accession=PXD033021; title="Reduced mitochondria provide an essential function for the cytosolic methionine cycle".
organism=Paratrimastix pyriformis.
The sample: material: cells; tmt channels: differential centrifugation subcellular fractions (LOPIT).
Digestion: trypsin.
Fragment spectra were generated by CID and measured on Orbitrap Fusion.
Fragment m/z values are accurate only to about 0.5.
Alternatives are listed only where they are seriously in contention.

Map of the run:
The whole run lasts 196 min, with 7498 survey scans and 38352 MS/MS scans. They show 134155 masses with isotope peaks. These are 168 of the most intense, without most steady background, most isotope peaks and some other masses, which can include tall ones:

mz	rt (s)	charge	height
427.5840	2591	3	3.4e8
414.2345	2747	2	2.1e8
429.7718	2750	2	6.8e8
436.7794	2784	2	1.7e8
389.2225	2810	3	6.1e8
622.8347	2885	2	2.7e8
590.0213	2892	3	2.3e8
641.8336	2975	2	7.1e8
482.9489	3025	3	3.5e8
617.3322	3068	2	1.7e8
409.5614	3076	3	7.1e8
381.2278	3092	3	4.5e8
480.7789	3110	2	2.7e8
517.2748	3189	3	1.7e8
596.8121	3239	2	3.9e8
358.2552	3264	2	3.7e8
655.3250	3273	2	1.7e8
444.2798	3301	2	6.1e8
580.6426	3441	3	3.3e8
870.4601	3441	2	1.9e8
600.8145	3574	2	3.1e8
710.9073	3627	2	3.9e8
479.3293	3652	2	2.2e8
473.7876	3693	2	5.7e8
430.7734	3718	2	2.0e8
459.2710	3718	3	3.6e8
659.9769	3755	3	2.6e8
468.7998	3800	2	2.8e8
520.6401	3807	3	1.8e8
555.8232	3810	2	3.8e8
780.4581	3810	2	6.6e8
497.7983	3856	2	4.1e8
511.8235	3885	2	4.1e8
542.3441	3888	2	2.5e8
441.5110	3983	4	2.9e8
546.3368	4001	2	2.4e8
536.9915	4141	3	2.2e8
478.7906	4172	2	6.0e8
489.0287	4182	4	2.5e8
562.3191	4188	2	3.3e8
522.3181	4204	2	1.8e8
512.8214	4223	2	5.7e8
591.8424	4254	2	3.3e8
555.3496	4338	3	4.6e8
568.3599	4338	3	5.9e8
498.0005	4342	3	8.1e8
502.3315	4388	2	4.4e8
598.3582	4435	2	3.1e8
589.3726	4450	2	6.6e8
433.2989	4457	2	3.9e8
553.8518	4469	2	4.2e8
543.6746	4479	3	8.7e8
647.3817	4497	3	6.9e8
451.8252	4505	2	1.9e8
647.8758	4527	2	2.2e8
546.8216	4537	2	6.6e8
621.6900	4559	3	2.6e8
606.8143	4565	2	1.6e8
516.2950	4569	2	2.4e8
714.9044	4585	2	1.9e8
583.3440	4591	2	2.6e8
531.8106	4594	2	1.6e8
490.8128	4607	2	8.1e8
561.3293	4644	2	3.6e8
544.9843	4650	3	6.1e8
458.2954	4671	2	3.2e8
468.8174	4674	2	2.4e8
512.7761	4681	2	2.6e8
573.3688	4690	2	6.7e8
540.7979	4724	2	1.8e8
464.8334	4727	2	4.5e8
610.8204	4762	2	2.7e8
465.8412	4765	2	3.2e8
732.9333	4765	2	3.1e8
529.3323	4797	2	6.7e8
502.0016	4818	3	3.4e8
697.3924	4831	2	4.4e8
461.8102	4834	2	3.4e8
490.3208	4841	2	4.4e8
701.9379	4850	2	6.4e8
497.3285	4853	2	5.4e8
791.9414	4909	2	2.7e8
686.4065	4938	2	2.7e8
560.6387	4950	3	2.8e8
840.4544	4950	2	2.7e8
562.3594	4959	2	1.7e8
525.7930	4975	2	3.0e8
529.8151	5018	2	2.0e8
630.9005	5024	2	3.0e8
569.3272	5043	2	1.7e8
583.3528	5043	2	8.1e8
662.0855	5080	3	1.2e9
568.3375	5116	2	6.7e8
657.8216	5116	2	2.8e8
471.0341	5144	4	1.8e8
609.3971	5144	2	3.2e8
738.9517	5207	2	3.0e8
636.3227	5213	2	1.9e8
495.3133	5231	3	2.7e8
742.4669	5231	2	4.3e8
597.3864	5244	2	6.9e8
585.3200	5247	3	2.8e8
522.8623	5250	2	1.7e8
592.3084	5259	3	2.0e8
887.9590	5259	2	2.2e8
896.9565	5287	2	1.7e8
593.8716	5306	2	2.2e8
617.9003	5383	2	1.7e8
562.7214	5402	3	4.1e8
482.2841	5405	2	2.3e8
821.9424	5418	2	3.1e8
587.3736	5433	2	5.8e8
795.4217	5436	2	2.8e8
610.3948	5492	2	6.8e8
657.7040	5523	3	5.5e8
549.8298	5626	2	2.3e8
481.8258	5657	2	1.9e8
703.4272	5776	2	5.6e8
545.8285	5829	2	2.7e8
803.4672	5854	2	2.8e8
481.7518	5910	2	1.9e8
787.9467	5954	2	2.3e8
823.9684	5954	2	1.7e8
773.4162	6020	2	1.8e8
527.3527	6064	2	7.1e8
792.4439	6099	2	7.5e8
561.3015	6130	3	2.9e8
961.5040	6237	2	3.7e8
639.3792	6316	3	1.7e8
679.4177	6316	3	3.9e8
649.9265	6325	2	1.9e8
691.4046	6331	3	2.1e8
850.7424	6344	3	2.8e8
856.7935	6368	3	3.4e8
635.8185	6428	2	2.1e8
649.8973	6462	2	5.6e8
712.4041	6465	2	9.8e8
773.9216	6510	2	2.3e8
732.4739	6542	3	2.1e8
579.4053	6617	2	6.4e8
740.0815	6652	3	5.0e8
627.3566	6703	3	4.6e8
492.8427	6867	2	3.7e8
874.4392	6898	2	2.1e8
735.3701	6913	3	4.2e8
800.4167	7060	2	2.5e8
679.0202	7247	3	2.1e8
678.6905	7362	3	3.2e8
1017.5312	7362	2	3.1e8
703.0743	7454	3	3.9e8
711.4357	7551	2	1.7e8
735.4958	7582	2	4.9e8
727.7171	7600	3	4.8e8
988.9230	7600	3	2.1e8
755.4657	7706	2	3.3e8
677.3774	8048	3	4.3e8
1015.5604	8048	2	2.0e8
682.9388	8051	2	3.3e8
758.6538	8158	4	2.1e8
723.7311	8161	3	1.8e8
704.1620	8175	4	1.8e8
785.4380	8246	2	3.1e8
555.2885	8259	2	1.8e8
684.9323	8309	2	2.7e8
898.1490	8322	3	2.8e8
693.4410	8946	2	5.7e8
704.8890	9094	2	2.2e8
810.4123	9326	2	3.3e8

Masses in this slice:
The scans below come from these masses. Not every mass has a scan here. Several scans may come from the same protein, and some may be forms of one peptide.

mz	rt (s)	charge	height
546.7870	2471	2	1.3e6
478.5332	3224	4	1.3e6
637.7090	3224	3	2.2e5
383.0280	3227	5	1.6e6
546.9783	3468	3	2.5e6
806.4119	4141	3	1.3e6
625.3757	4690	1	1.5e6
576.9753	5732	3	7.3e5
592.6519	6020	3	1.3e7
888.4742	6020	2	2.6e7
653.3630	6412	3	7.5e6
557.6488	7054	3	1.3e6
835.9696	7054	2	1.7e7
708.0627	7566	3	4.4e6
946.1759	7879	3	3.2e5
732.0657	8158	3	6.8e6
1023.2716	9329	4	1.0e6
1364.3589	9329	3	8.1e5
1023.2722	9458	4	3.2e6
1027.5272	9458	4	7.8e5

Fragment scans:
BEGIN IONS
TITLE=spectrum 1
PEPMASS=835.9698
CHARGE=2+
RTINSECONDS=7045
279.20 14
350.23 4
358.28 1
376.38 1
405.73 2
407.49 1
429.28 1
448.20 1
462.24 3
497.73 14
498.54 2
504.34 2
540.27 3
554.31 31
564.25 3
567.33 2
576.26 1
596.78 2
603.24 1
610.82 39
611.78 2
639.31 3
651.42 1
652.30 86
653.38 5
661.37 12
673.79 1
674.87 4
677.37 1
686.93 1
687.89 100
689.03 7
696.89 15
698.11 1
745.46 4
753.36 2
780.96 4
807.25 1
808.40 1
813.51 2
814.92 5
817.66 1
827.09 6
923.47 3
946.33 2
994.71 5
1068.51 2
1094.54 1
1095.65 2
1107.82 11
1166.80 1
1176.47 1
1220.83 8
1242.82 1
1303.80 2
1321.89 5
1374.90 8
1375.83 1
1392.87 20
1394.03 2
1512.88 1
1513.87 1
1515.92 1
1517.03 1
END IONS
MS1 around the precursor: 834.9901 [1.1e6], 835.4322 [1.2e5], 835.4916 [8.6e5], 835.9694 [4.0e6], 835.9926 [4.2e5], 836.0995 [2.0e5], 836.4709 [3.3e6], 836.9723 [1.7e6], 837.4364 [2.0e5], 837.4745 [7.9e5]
Suggested sequence: (tmt)-VTHGEGLAILTAPY, 99%
Matched peaks: 279.20 [y2], 350.23 [y3], 497.73 [b8(2+)], 554.31 [b9(2+)], 567.33 [b3], 610.82 [b10(2+)], 661.37 [b11(2+)], 696.89 [b12(2+)], 745.46 [b13(2+)], 827.09 [prec-H2O(2+)], 923.47 [b7], 994.71 [b8], 1107.82 [b9], 1220.83 [b10], 1321.89 [b11], 1374.90 [b12-H2O], 1375.83 [b12-H2O+i], 1392.87 [b12], 1394.03 [b12+i]

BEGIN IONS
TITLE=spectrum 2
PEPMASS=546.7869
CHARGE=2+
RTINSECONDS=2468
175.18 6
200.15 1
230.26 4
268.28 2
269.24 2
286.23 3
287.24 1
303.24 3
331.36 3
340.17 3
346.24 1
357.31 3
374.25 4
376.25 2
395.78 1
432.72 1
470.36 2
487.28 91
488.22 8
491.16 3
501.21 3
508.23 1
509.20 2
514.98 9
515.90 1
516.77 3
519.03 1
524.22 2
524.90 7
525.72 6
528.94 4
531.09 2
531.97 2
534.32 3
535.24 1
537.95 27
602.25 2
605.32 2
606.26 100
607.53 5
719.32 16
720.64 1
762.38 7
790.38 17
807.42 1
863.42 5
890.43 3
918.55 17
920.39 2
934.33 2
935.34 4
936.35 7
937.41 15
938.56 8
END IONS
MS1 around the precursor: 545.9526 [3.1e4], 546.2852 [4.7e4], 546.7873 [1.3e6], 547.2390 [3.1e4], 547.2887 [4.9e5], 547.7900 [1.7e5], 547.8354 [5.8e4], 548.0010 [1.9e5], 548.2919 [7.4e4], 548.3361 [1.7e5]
Suggested sequence: (tmt)-TC(cam)DIAQR, 99%
Matched peaks: 175.18 [y1], 286.23 [y2-NH3], 331.36 [b1], 374.25 [y3], 487.28 [y4], 488.22 [y4+i], 491.16 [b2], 537.95 [prec-H2O(2+)], 606.26 [b3], 719.32 [b4], 790.38 [b5], 890.43 [a6], 918.55 [b6]

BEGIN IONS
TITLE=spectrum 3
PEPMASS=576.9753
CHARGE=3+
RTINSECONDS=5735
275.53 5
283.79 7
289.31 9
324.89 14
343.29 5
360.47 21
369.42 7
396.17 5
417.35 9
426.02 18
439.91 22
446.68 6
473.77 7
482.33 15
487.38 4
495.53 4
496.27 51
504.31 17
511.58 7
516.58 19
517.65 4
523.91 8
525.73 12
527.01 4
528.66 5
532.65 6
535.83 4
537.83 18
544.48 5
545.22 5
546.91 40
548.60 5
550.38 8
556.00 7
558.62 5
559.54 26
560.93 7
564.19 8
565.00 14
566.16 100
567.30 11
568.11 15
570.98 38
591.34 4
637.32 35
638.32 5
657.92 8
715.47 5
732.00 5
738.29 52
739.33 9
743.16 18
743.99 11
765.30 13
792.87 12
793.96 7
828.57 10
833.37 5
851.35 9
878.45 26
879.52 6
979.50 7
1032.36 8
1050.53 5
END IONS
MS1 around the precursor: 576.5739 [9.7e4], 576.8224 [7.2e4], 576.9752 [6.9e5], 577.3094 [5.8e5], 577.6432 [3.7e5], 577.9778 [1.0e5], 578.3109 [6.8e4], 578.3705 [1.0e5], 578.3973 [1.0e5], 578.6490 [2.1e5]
Suggested sequence: VTHGEGLAILTAPYMR, 90%
Matched peaks: 439.91 [b9(2+)], 496.27 [b10(2+)], 537.83 [b11-H2O(2+)], 546.91 [b11(2+)], 566.16 [y4], 567.30 [y4+i], 570.98 [prec-H2O(3+)], 637.32 [y5], 638.32 [y5+i], 738.29 [y6], 739.33 [y6+i], 765.30 [b8], 833.37 [y7-H2O], 851.35 [y7], 878.45 [b9], 879.52 [b9+i]

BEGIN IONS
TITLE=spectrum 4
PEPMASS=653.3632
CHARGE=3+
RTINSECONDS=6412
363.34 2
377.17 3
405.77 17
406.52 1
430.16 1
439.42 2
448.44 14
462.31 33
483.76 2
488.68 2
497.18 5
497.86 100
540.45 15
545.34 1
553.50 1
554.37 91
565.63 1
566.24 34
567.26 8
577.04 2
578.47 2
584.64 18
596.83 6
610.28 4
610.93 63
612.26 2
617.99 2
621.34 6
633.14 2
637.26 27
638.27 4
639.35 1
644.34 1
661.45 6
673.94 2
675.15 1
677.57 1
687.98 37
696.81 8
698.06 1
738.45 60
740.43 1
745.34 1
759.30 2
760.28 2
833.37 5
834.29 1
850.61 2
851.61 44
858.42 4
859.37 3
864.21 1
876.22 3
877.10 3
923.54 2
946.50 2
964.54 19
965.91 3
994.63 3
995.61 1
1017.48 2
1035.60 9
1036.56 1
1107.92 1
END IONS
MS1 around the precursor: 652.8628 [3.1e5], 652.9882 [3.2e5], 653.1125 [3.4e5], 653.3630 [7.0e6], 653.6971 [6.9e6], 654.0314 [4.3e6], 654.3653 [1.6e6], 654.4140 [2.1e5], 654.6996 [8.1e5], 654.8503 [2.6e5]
Against scan 3, the neutral mass is about 229.16 Da heavier. The peaks in common include scan 3's y4, y5, y6 and y7. Shifted by that mass, divided by the ion's charge: that scan's b8 to 994.63, b9(2+) to 554.37, b10(2+) to 610.93, b11(2+) to 661.45.
Suggested sequence: (tmt)-VTHGEGLAILTAPYMR, 99%
Matched peaks: 377.17 [b5(2+)], 405.77 [b6(2+)], 462.31 [b7(2+)], 497.86 [b8(2+)], 554.37 [b9(2+)], 566.24 [y4], 610.93 [b10(2+)], 637.26 [y5], 638.27 [y5+i], 661.45 [b11(2+)], 738.45 [y6], 833.37 [y7-H2O], 834.29 [y7-H2O+i], 851.61 [y7], 923.54 [b7], 946.50 [y8-H2O], 964.54 [y8], 994.63 [b8], 995.61 [b8+i], 1035.60 [y9], 1036.56 [y9+i]

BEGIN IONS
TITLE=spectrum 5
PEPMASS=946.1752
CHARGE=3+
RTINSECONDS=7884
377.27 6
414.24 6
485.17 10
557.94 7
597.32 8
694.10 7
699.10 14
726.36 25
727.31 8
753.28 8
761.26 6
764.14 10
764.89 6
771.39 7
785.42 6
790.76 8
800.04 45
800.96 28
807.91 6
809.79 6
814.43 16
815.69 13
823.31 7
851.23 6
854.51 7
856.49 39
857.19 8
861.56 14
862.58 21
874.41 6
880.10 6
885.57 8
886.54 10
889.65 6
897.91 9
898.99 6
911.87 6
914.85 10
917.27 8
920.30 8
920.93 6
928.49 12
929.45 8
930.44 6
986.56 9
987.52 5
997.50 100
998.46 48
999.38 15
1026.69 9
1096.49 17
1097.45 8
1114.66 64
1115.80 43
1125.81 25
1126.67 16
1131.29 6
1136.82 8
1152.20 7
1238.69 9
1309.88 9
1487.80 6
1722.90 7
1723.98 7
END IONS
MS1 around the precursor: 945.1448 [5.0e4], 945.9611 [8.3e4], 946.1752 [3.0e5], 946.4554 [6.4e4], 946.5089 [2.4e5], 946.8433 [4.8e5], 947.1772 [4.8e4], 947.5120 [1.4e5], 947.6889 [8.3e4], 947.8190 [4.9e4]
Suggested sequence: (tmt)-AADITIATQPGGAMAIQPEGPLEVTR, 90%
Matched peaks: 699.10 [b13(2+)], 771.39 [y7], 800.04 [b15(2+)], 814.43 [b6], 856.49 [b16(2+)], 885.57 [b7], 986.56 [b8], 987.52 [b8+i], 997.50 [y9], 998.46 [y9+i], 1096.49 [b9-H2O], 1097.45 [b9-H2O+i], 1114.66 [b9], 1115.80 [b9+i], 1125.81 [y10], 1126.67 [y10+i], 1238.69 [y11], 1309.88 [y12], 1722.90 [y17], 1723.98 [y17+i]

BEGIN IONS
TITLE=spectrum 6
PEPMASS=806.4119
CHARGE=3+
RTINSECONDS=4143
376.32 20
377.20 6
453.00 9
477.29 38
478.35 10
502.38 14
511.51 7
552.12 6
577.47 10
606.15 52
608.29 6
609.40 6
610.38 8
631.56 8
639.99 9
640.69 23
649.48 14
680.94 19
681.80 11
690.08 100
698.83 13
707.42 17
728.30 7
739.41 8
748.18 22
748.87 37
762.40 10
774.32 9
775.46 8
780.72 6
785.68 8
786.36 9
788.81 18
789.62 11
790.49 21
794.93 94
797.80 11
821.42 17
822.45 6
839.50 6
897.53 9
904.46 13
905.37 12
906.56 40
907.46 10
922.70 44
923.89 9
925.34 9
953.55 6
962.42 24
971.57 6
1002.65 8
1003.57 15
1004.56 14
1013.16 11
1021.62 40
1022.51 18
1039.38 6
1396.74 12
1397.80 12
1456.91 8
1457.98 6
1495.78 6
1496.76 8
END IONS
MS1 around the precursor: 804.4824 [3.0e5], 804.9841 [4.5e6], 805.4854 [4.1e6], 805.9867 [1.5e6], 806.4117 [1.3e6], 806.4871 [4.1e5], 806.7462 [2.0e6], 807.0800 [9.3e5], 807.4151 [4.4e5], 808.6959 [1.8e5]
Suggested sequence: (tmt)-SGTASEYNNGSVVTNTETK(tmt), 99%
Matched peaks: 376.32 [y1], 377.20 [y1+i], 477.29 [y2], 478.35 [y2+i], 511.51 [y7(2+)], 577.47 [b9(2+)], 606.15 [b10(2+)], 649.48 [b11(2+)], 680.94 [y11-H2O(2+)], 690.08 [y11(2+)], 698.83 [b12(2+)], 707.42 [y4], 739.41 [b13-H2O(2+)], 762.40 [b6], 821.42 [y5], 822.45 [y5+i], 897.53 [b16-H2O(2+) or a7], 904.46 [y6-H2O], 906.56 [b16(2+)], 922.70 [y6], 923.89 [y6+i], 925.34 [b7], 1003.57 [y7-H2O], 1021.62 [y7], 1039.38 [b8], 1396.74 [b12], 1397.80 [b12+i], 1495.78 [b13]

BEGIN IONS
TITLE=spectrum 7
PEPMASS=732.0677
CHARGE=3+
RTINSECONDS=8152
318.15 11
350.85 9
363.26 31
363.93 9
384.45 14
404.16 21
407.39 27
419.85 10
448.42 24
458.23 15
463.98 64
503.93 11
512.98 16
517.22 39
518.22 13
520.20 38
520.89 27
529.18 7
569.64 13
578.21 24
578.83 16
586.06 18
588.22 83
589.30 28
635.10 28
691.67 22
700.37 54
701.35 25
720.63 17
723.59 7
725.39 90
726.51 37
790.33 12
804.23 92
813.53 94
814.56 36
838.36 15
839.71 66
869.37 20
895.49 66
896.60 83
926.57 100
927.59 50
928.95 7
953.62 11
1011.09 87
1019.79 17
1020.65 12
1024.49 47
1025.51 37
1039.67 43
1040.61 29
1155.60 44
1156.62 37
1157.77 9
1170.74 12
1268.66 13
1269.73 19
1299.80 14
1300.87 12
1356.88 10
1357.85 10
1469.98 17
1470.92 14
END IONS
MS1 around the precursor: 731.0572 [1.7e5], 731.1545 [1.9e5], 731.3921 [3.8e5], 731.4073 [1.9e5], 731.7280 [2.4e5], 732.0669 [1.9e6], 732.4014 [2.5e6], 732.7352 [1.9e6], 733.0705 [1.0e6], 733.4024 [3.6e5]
Suggested sequence: (tmt)-LDANGILIMEGIHAINDR, 99%
Matched peaks: 350.85 [b5(2+)], 363.26 [y6(2+)], 404.16 [y3], 407.39 [b6(2+)], 419.85 [y7(2+)], 448.42 [y8(2+)], 458.23 [b2], 463.98 [b7(2+)], 503.93 [y9-H2O(2+)], 512.98 [y9(2+)], 517.22 [y4], 518.22 [y4+i], 529.18 [b3], 578.21 [y10(2+)], 586.06 [b9(2+)], 588.22 [y5], 589.30 [y5+i], 635.10 [y11(2+)], 691.67 [y12(2+)], 700.37 [b5], 701.35 [b5+i], 725.39 [y6], 726.51 [y6+i], 804.23 [b13(2+)], 813.53 [b6], 814.56 [b6+i], 838.36 [y7], 839.71 [b14(2+)], 869.37 [y16(2+)], 895.49 [y8], 926.57 [b7 or y17(2+)], 1024.49 [y9], 1025.51 [y9+i], 1039.67 [b8], 1040.61 [b8+i], 1155.60 [y10], 1156.62 [y10+i], 1170.74 [b9], 1268.66 [y11], 1299.80 [b10], 1300.87 [b10+i], 1356.88 [b11], 1357.85 [b11+i], 1469.98 [b12], 1470.92 [b12+i]

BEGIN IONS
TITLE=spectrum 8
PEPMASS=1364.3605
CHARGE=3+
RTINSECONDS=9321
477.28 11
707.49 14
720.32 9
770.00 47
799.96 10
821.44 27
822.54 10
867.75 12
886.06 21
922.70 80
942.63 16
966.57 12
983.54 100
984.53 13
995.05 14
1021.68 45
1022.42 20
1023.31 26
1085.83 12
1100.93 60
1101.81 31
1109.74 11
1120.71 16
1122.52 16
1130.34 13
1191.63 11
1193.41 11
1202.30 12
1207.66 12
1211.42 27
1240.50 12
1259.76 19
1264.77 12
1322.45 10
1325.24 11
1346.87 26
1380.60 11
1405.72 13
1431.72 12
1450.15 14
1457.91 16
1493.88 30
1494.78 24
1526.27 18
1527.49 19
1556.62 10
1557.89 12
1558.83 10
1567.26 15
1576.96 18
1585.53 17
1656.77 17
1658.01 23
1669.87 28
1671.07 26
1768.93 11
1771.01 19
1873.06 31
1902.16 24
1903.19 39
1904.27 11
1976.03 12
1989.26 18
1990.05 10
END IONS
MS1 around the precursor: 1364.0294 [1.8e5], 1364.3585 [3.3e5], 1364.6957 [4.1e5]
Suggested sequence: (tmt)-AAAPENSLPLYTVLTMSGTASEYNN(deam)GSVVTNTETK(tmt) isolated at M+1, 75%; (tmt)-AAAPENSLPLYTVLTMSGTASEYN(deam)NGSVVTNTETK(tmt) isolated at M+1, 15%
Matched peaks (top candidate): 477.28 [y2], 707.49 [y4], 821.44 [y5], 822.54 [y5+i], 922.70 [y6], 966.57 [b8-NH3], 983.54 [b8], 984.53 [b8+i], 995.05 [b17(2+)], 1021.68 [y7], 1023.31 [y17(2+)], 1100.93 [b20-H2O(2+)], 1109.74 [b20(2+)], 1120.71 [y8], 1202.30 [y21-H2O(2+)], 1207.66 [y9], 1211.42 [y21(2+)], 1264.77 [y10], 1457.91 [b12], 1493.88 [y12], 1494.78 [y12+i], 1656.77 [y13], 1669.87 [b14], 1768.93 [y14-NH3], 1771.01 [b15], 1873.06 [y15], 1902.16 [b16], 1989.26 [b17]

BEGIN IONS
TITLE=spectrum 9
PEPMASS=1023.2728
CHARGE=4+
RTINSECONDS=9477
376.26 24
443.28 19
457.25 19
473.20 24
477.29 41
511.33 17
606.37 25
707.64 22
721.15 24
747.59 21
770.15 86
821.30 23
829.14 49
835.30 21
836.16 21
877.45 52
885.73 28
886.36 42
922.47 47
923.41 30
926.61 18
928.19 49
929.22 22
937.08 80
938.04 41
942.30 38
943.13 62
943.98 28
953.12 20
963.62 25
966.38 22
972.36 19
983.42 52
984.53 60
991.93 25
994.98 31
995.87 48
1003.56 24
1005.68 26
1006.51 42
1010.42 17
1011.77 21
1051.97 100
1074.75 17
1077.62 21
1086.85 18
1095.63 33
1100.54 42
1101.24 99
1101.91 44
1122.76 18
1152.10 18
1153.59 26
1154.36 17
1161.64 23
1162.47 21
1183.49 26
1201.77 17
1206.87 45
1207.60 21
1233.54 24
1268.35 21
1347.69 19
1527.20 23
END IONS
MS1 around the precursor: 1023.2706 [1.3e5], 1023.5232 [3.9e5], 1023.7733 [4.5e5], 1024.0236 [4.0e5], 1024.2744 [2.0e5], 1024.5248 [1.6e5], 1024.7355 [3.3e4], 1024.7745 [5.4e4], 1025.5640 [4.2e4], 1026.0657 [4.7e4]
Relative to scan 6, the neutral mass is about 1672.85 Da heavier. Shared peaks include scan 6's y1, y2, y5, y6 and y7(2+).
Suggested sequence: (tmt)-AAAPENSLPLYTVLTMSGTASEYNN(deam)GSVVTNTETK(tmt), 55%; (tmt)-AAAPENSLPLYTVLTMSGTASEYN(deam)NGSVVTNTETK(tmt), 15%; (tmt)-AAAPEN(deam)SLPLYTVLTMSGTASEYNNGSVVTNTETK(tmt), 10%
The site of the modification is ambiguous.
Matched peaks (top candidate): 376.26 [y1], 443.28 [b3], 477.29 [y2], 511.33 [y7(2+)], 606.37 [y3], 747.59 [y12(2+)], 821.30 [y5], 829.14 [y13(2+)], 922.47 [y6], 923.41 [y6+i], 937.08 [y15(2+)], 972.36 [y16(2+)], 983.42 [b8], 994.98 [b17(2+)], 1003.56 [y7-H2O], 1051.97 [y18(2+)], 1100.54 [b20-H2O(2+)], 1153.59 [b21(2+)], 1207.60 [y9]

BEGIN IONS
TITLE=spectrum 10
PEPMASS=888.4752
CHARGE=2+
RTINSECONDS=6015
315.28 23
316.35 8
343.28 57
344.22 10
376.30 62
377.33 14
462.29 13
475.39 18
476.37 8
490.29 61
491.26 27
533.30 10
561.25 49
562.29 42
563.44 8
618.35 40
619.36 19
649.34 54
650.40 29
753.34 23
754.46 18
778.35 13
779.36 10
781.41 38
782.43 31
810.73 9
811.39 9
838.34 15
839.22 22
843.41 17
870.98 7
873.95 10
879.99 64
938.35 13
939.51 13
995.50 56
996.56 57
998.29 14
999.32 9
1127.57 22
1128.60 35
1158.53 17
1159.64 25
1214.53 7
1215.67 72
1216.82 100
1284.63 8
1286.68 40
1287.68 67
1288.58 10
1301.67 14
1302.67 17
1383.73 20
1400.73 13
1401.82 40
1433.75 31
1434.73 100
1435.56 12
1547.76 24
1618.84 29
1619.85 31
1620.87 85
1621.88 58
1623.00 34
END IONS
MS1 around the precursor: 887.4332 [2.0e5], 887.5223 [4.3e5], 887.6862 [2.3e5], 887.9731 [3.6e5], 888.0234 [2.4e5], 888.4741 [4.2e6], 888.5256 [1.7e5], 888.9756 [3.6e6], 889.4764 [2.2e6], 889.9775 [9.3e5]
Suggested sequence: (tmt)-LFAGYGC(cam)ESSVK(tmt), 99%
Matched peaks: 315.28 [a1], 343.28 [b1], 376.30 [y1], 377.33 [y1+i], 462.29 [a2], 475.39 [y2], 476.37 [y2+i], 490.29 [b2], 491.26 [b2+i], 533.30 [a3], 561.25 [b3], 618.35 [b4], 619.36 [b4+i], 649.34 [y4], 650.40 [y4+i], 753.34 [a5], 778.35 [y5], 781.41 [b5], 838.34 [b6], 938.35 [y6], 995.50 [y7], 1127.57 [b8], 1158.53 [y8], 1214.53 [b9], 1215.67 [y9], 1284.63 [b10-NH3], 1286.68 [y10], 1301.67 [b10], 1400.73 [b11], 1433.75 [y11]

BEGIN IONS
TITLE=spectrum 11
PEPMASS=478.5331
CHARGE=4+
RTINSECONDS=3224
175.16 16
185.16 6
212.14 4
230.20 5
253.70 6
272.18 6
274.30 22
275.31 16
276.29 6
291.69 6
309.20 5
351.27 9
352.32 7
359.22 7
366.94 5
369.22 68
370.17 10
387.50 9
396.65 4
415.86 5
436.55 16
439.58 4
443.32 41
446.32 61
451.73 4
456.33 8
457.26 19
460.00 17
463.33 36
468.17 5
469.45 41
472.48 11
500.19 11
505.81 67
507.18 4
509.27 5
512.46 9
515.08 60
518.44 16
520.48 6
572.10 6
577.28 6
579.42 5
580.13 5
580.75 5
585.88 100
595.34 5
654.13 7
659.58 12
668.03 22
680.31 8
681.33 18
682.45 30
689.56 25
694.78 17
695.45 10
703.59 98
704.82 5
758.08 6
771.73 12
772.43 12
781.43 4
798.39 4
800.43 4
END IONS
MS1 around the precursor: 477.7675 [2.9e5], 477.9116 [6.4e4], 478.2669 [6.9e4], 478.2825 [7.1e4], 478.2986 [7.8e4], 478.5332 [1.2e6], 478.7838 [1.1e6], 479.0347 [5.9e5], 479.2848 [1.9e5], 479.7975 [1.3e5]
Suggested sequence: (tmt)-EK(tmt)RPAFFAHPPR, 99%
Matched peaks: 175.16 [y1], 272.18 [y2], 351.27 [y3-H2O], 359.22 [b1], 369.22 [y3], 370.17 [y3+i], 436.55 [y7(2+)], 469.45 [b8(3+)], 515.08 [b9(3+)], 518.44 [y11(3+)], 520.48 [y9(2+)], 577.28 [y5], 668.03 [b7(2+)], 703.59 [b8(2+)], 772.43 [b9(2+)]

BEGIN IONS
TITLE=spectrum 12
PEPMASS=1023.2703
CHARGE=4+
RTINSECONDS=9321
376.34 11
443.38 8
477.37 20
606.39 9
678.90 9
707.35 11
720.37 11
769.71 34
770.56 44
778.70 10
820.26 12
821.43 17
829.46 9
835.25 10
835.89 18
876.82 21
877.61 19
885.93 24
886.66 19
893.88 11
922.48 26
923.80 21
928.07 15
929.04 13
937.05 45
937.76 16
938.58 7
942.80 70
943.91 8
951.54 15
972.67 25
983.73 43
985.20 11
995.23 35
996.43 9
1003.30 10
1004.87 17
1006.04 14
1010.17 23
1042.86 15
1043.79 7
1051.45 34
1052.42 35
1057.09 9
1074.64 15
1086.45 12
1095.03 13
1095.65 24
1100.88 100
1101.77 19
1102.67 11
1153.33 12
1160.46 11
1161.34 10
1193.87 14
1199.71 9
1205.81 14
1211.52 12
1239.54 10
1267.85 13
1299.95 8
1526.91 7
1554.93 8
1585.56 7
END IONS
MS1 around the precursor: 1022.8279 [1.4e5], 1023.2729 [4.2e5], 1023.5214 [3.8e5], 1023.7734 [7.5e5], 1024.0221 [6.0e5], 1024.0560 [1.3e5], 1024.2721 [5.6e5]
Against scan 6, this peptide measures about 1672.84 Da heavier. Recurring here: scan 6's y1, y2, y4, y5 and y6.
Suggested sequence: (tmt)-AAAPENSLPLYTVLTMSGTASEYNN(deam)GSVVTNTETK(tmt), 80%; (tmt)-AAAPENSLPLYTVLTMSGTASEYN(deam)NGSVVTNTETK(tmt), 15%
The site of the modification is ambiguous.
Matched peaks (top candidate): 376.34 [y1], 443.38 [b3], 477.37 [y2], 606.39 [y3], 707.35 [y4], 821.43 [y5], 922.48 [y6], 937.05 [y15(2+)], 972.67 [y16(2+)], 983.73 [b8], 995.23 [b17(2+)], 1051.45 [y18(2+)], 1095.03 [y19(2+)], 1100.88 [b20-H2O(2+)], 1153.33 [b21(2+)], 1160.46 [y20(2+)], 1193.87 [b10], 1211.52 [y21(2+)], 1267.85 [y22(2+)]

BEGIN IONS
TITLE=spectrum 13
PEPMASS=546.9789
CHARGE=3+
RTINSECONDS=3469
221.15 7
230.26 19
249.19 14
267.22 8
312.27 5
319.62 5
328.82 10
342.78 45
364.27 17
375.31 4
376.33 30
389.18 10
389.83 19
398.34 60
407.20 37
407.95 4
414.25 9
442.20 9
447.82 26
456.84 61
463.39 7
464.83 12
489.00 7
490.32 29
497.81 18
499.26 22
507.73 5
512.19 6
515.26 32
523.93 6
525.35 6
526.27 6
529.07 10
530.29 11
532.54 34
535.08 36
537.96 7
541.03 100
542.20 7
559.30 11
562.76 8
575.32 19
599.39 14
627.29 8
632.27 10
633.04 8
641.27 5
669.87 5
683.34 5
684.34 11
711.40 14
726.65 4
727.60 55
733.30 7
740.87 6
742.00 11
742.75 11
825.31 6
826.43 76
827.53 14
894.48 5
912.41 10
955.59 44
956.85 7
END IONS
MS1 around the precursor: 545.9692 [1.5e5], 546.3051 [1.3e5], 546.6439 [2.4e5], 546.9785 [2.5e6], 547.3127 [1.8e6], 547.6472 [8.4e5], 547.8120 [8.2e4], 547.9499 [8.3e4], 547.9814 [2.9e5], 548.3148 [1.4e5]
Suggested sequence: (tmt)-ALTPVDEHGNK(tmt), 95%
Matched peaks: 342.78 [y4(2+)], 376.33 [y1], 407.20 [y5(2+)], 414.25 [b2], 464.83 [y6(2+)], 490.32 [y2], 515.26 [b3], 530.29 [y3-NH3], 541.03 [prec-H2O(3+)], 562.76 [y8(2+)], 575.32 [b9(2+)], 632.27 [b10(2+)], 669.87 [y10(2+)], 684.34 [y4], 711.40 [b5], 826.43 [b6], 827.53 [b6+i], 955.59 [b7]

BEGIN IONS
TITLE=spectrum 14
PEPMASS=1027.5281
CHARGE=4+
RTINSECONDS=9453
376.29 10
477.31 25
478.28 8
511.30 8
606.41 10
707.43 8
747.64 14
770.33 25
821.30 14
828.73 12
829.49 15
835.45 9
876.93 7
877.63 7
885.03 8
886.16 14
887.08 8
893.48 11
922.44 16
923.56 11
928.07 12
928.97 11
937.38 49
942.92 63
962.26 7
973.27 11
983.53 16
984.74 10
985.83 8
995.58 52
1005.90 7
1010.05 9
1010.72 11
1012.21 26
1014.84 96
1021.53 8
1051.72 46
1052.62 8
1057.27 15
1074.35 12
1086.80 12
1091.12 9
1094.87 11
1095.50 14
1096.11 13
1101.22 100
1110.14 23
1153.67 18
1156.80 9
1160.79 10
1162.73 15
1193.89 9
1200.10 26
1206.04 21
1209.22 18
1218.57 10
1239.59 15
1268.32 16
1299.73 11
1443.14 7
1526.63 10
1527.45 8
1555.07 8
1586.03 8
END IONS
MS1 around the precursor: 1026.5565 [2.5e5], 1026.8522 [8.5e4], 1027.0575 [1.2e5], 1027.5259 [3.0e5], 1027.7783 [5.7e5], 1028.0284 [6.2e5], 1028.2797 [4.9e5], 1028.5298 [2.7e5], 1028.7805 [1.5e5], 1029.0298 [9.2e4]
Suggested sequence: (tmt)-AAAPENSLPLYTVLTM(ox)SGTASEYNNGSVVTNTETK(tmt) isolated at M+2, 70%; (tmt)-AAAPENSLPLYTVLTM(ox)SGTASEYNN(deam)GSVVTNTETK(tmt) isolated at M+1, 15%
A deamidated peptide is hard to tell from a heavier isotope of the unmodified one.
Matched peaks (top candidate): 376.29 [y1], 477.31 [y2], 478.28 [y2+i], 511.30 [y7(2+)], 606.41 [y3], 707.43 [y4], 821.30 [y5], 922.44 [y6], 923.56 [y6+i], 983.53 [b8], 1021.53 [y7], 1094.87 [y19(2+)], 1218.57 [y21(2+)]

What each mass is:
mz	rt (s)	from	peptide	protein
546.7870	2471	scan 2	(tmt)-TC(cam)DIAQR	Uridine kinase (A0ABQ8UFN3)
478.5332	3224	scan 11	(tmt)-EK(tmt)RPAFFAHPPR	NADH-dependent butanol dehydrogenase A (A0ABQ8UVA6)
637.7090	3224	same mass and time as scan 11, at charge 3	(tmt)-EK(tmt)RPAFFAHPPR	NADH-dependent butanol dehydrogenase A (A0ABQ8UVA6)
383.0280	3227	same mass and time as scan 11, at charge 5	(tmt)-EK(tmt)RPAFFAHPPR	NADH-dependent butanol dehydrogenase A (A0ABQ8UVA6)
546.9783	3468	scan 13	(tmt)-ALTPVDEHGNK(tmt)	Uridine kinase (A0ABQ8UFN3)
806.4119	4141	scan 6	(tmt)-SGTASEYNNGSVVTNTETK(tmt)	NADH-dependent butanol dehydrogenase A (A0ABQ8UVA6)
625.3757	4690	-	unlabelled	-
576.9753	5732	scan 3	VTHGEGLAILTAPYMR	NADH-dependent butanol dehydrogenase A (A0ABQ8UVA6)
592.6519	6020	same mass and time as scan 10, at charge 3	(tmt)-LFAGYGC(cam)ESSVK(tmt)	NADH-dependent butanol dehydrogenase A (A0ABQ8UVA6)
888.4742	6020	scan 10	(tmt)-LFAGYGC(cam)ESSVK(tmt)	NADH-dependent butanol dehydrogenase A (A0ABQ8UVA6)
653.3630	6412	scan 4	(tmt)-VTHGEGLAILTAPYMR	NADH-dependent butanol dehydrogenase A (A0ABQ8UVA6)
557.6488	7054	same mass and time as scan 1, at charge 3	(tmt)-VTHGEGLAILTAPY	NADH-dependent butanol dehydrogenase A (A0ABQ8UVA6)
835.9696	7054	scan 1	(tmt)-VTHGEGLAILTAPY	NADH-dependent butanol dehydrogenase A (A0ABQ8UVA6)
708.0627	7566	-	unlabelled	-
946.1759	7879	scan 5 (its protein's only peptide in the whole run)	(tmt)-AADITIATQPGGAMAIQPEGPLEVTR	Magnesium and cobalt transport protein CorA (A0ABQ8UP98) (rests on one peptide)
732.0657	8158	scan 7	(tmt)-LDANGILIMEGIHAINDR	Uridine kinase (A0ABQ8UFN3)
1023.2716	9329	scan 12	(tmt)-AAAPENSLPLYTVLTMSGTASEYNN(deam)GSVVTNTETK(tmt) (site uncertain)	NADH-dependent butanol dehydrogenase A (A0ABQ8UVA6)
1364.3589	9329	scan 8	(tmt)-AAAPENSLPLYTVLTMSGTASEYNN(deam)GSVVTNTETK(tmt) isolated at M+1 (uncertain)	NADH-dependent butanol dehydrogenase A (A0ABQ8UVA6)
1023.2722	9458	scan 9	(tmt)-AAAPENSLPLYTVLTMSGTASEYNN(deam)GSVVTNTETK(tmt) (site uncertain)	NADH-dependent butanol dehydrogenase A (A0ABQ8UVA6)
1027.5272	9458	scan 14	(tmt)-AAAPENSLPLYTVLTM(ox)SGTASEYNNGSVVTNTETK(tmt) isolated at M+2 (uncertain)	NADH-dependent butanol dehydrogenase A (A0ABQ8UVA6)

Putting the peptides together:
- Scans 1, 3, 4, 6, 8, 9, 10, 11, 12 and 14: 6 peptides of NADH-dependent butanol dehydrogenase A (PAPYR_276, A0ABQ8UVA6). These scans cover residues 127-173, 282-297 and 358-369 of its 824 residues.
- Scans 2, 7 and 13: 3 peptides of Uridine kinase (PAPYR_9417, A0ABQ8UFN3). These scans cover residues 303-309, 360-370 and 416-433 of its 615 residues.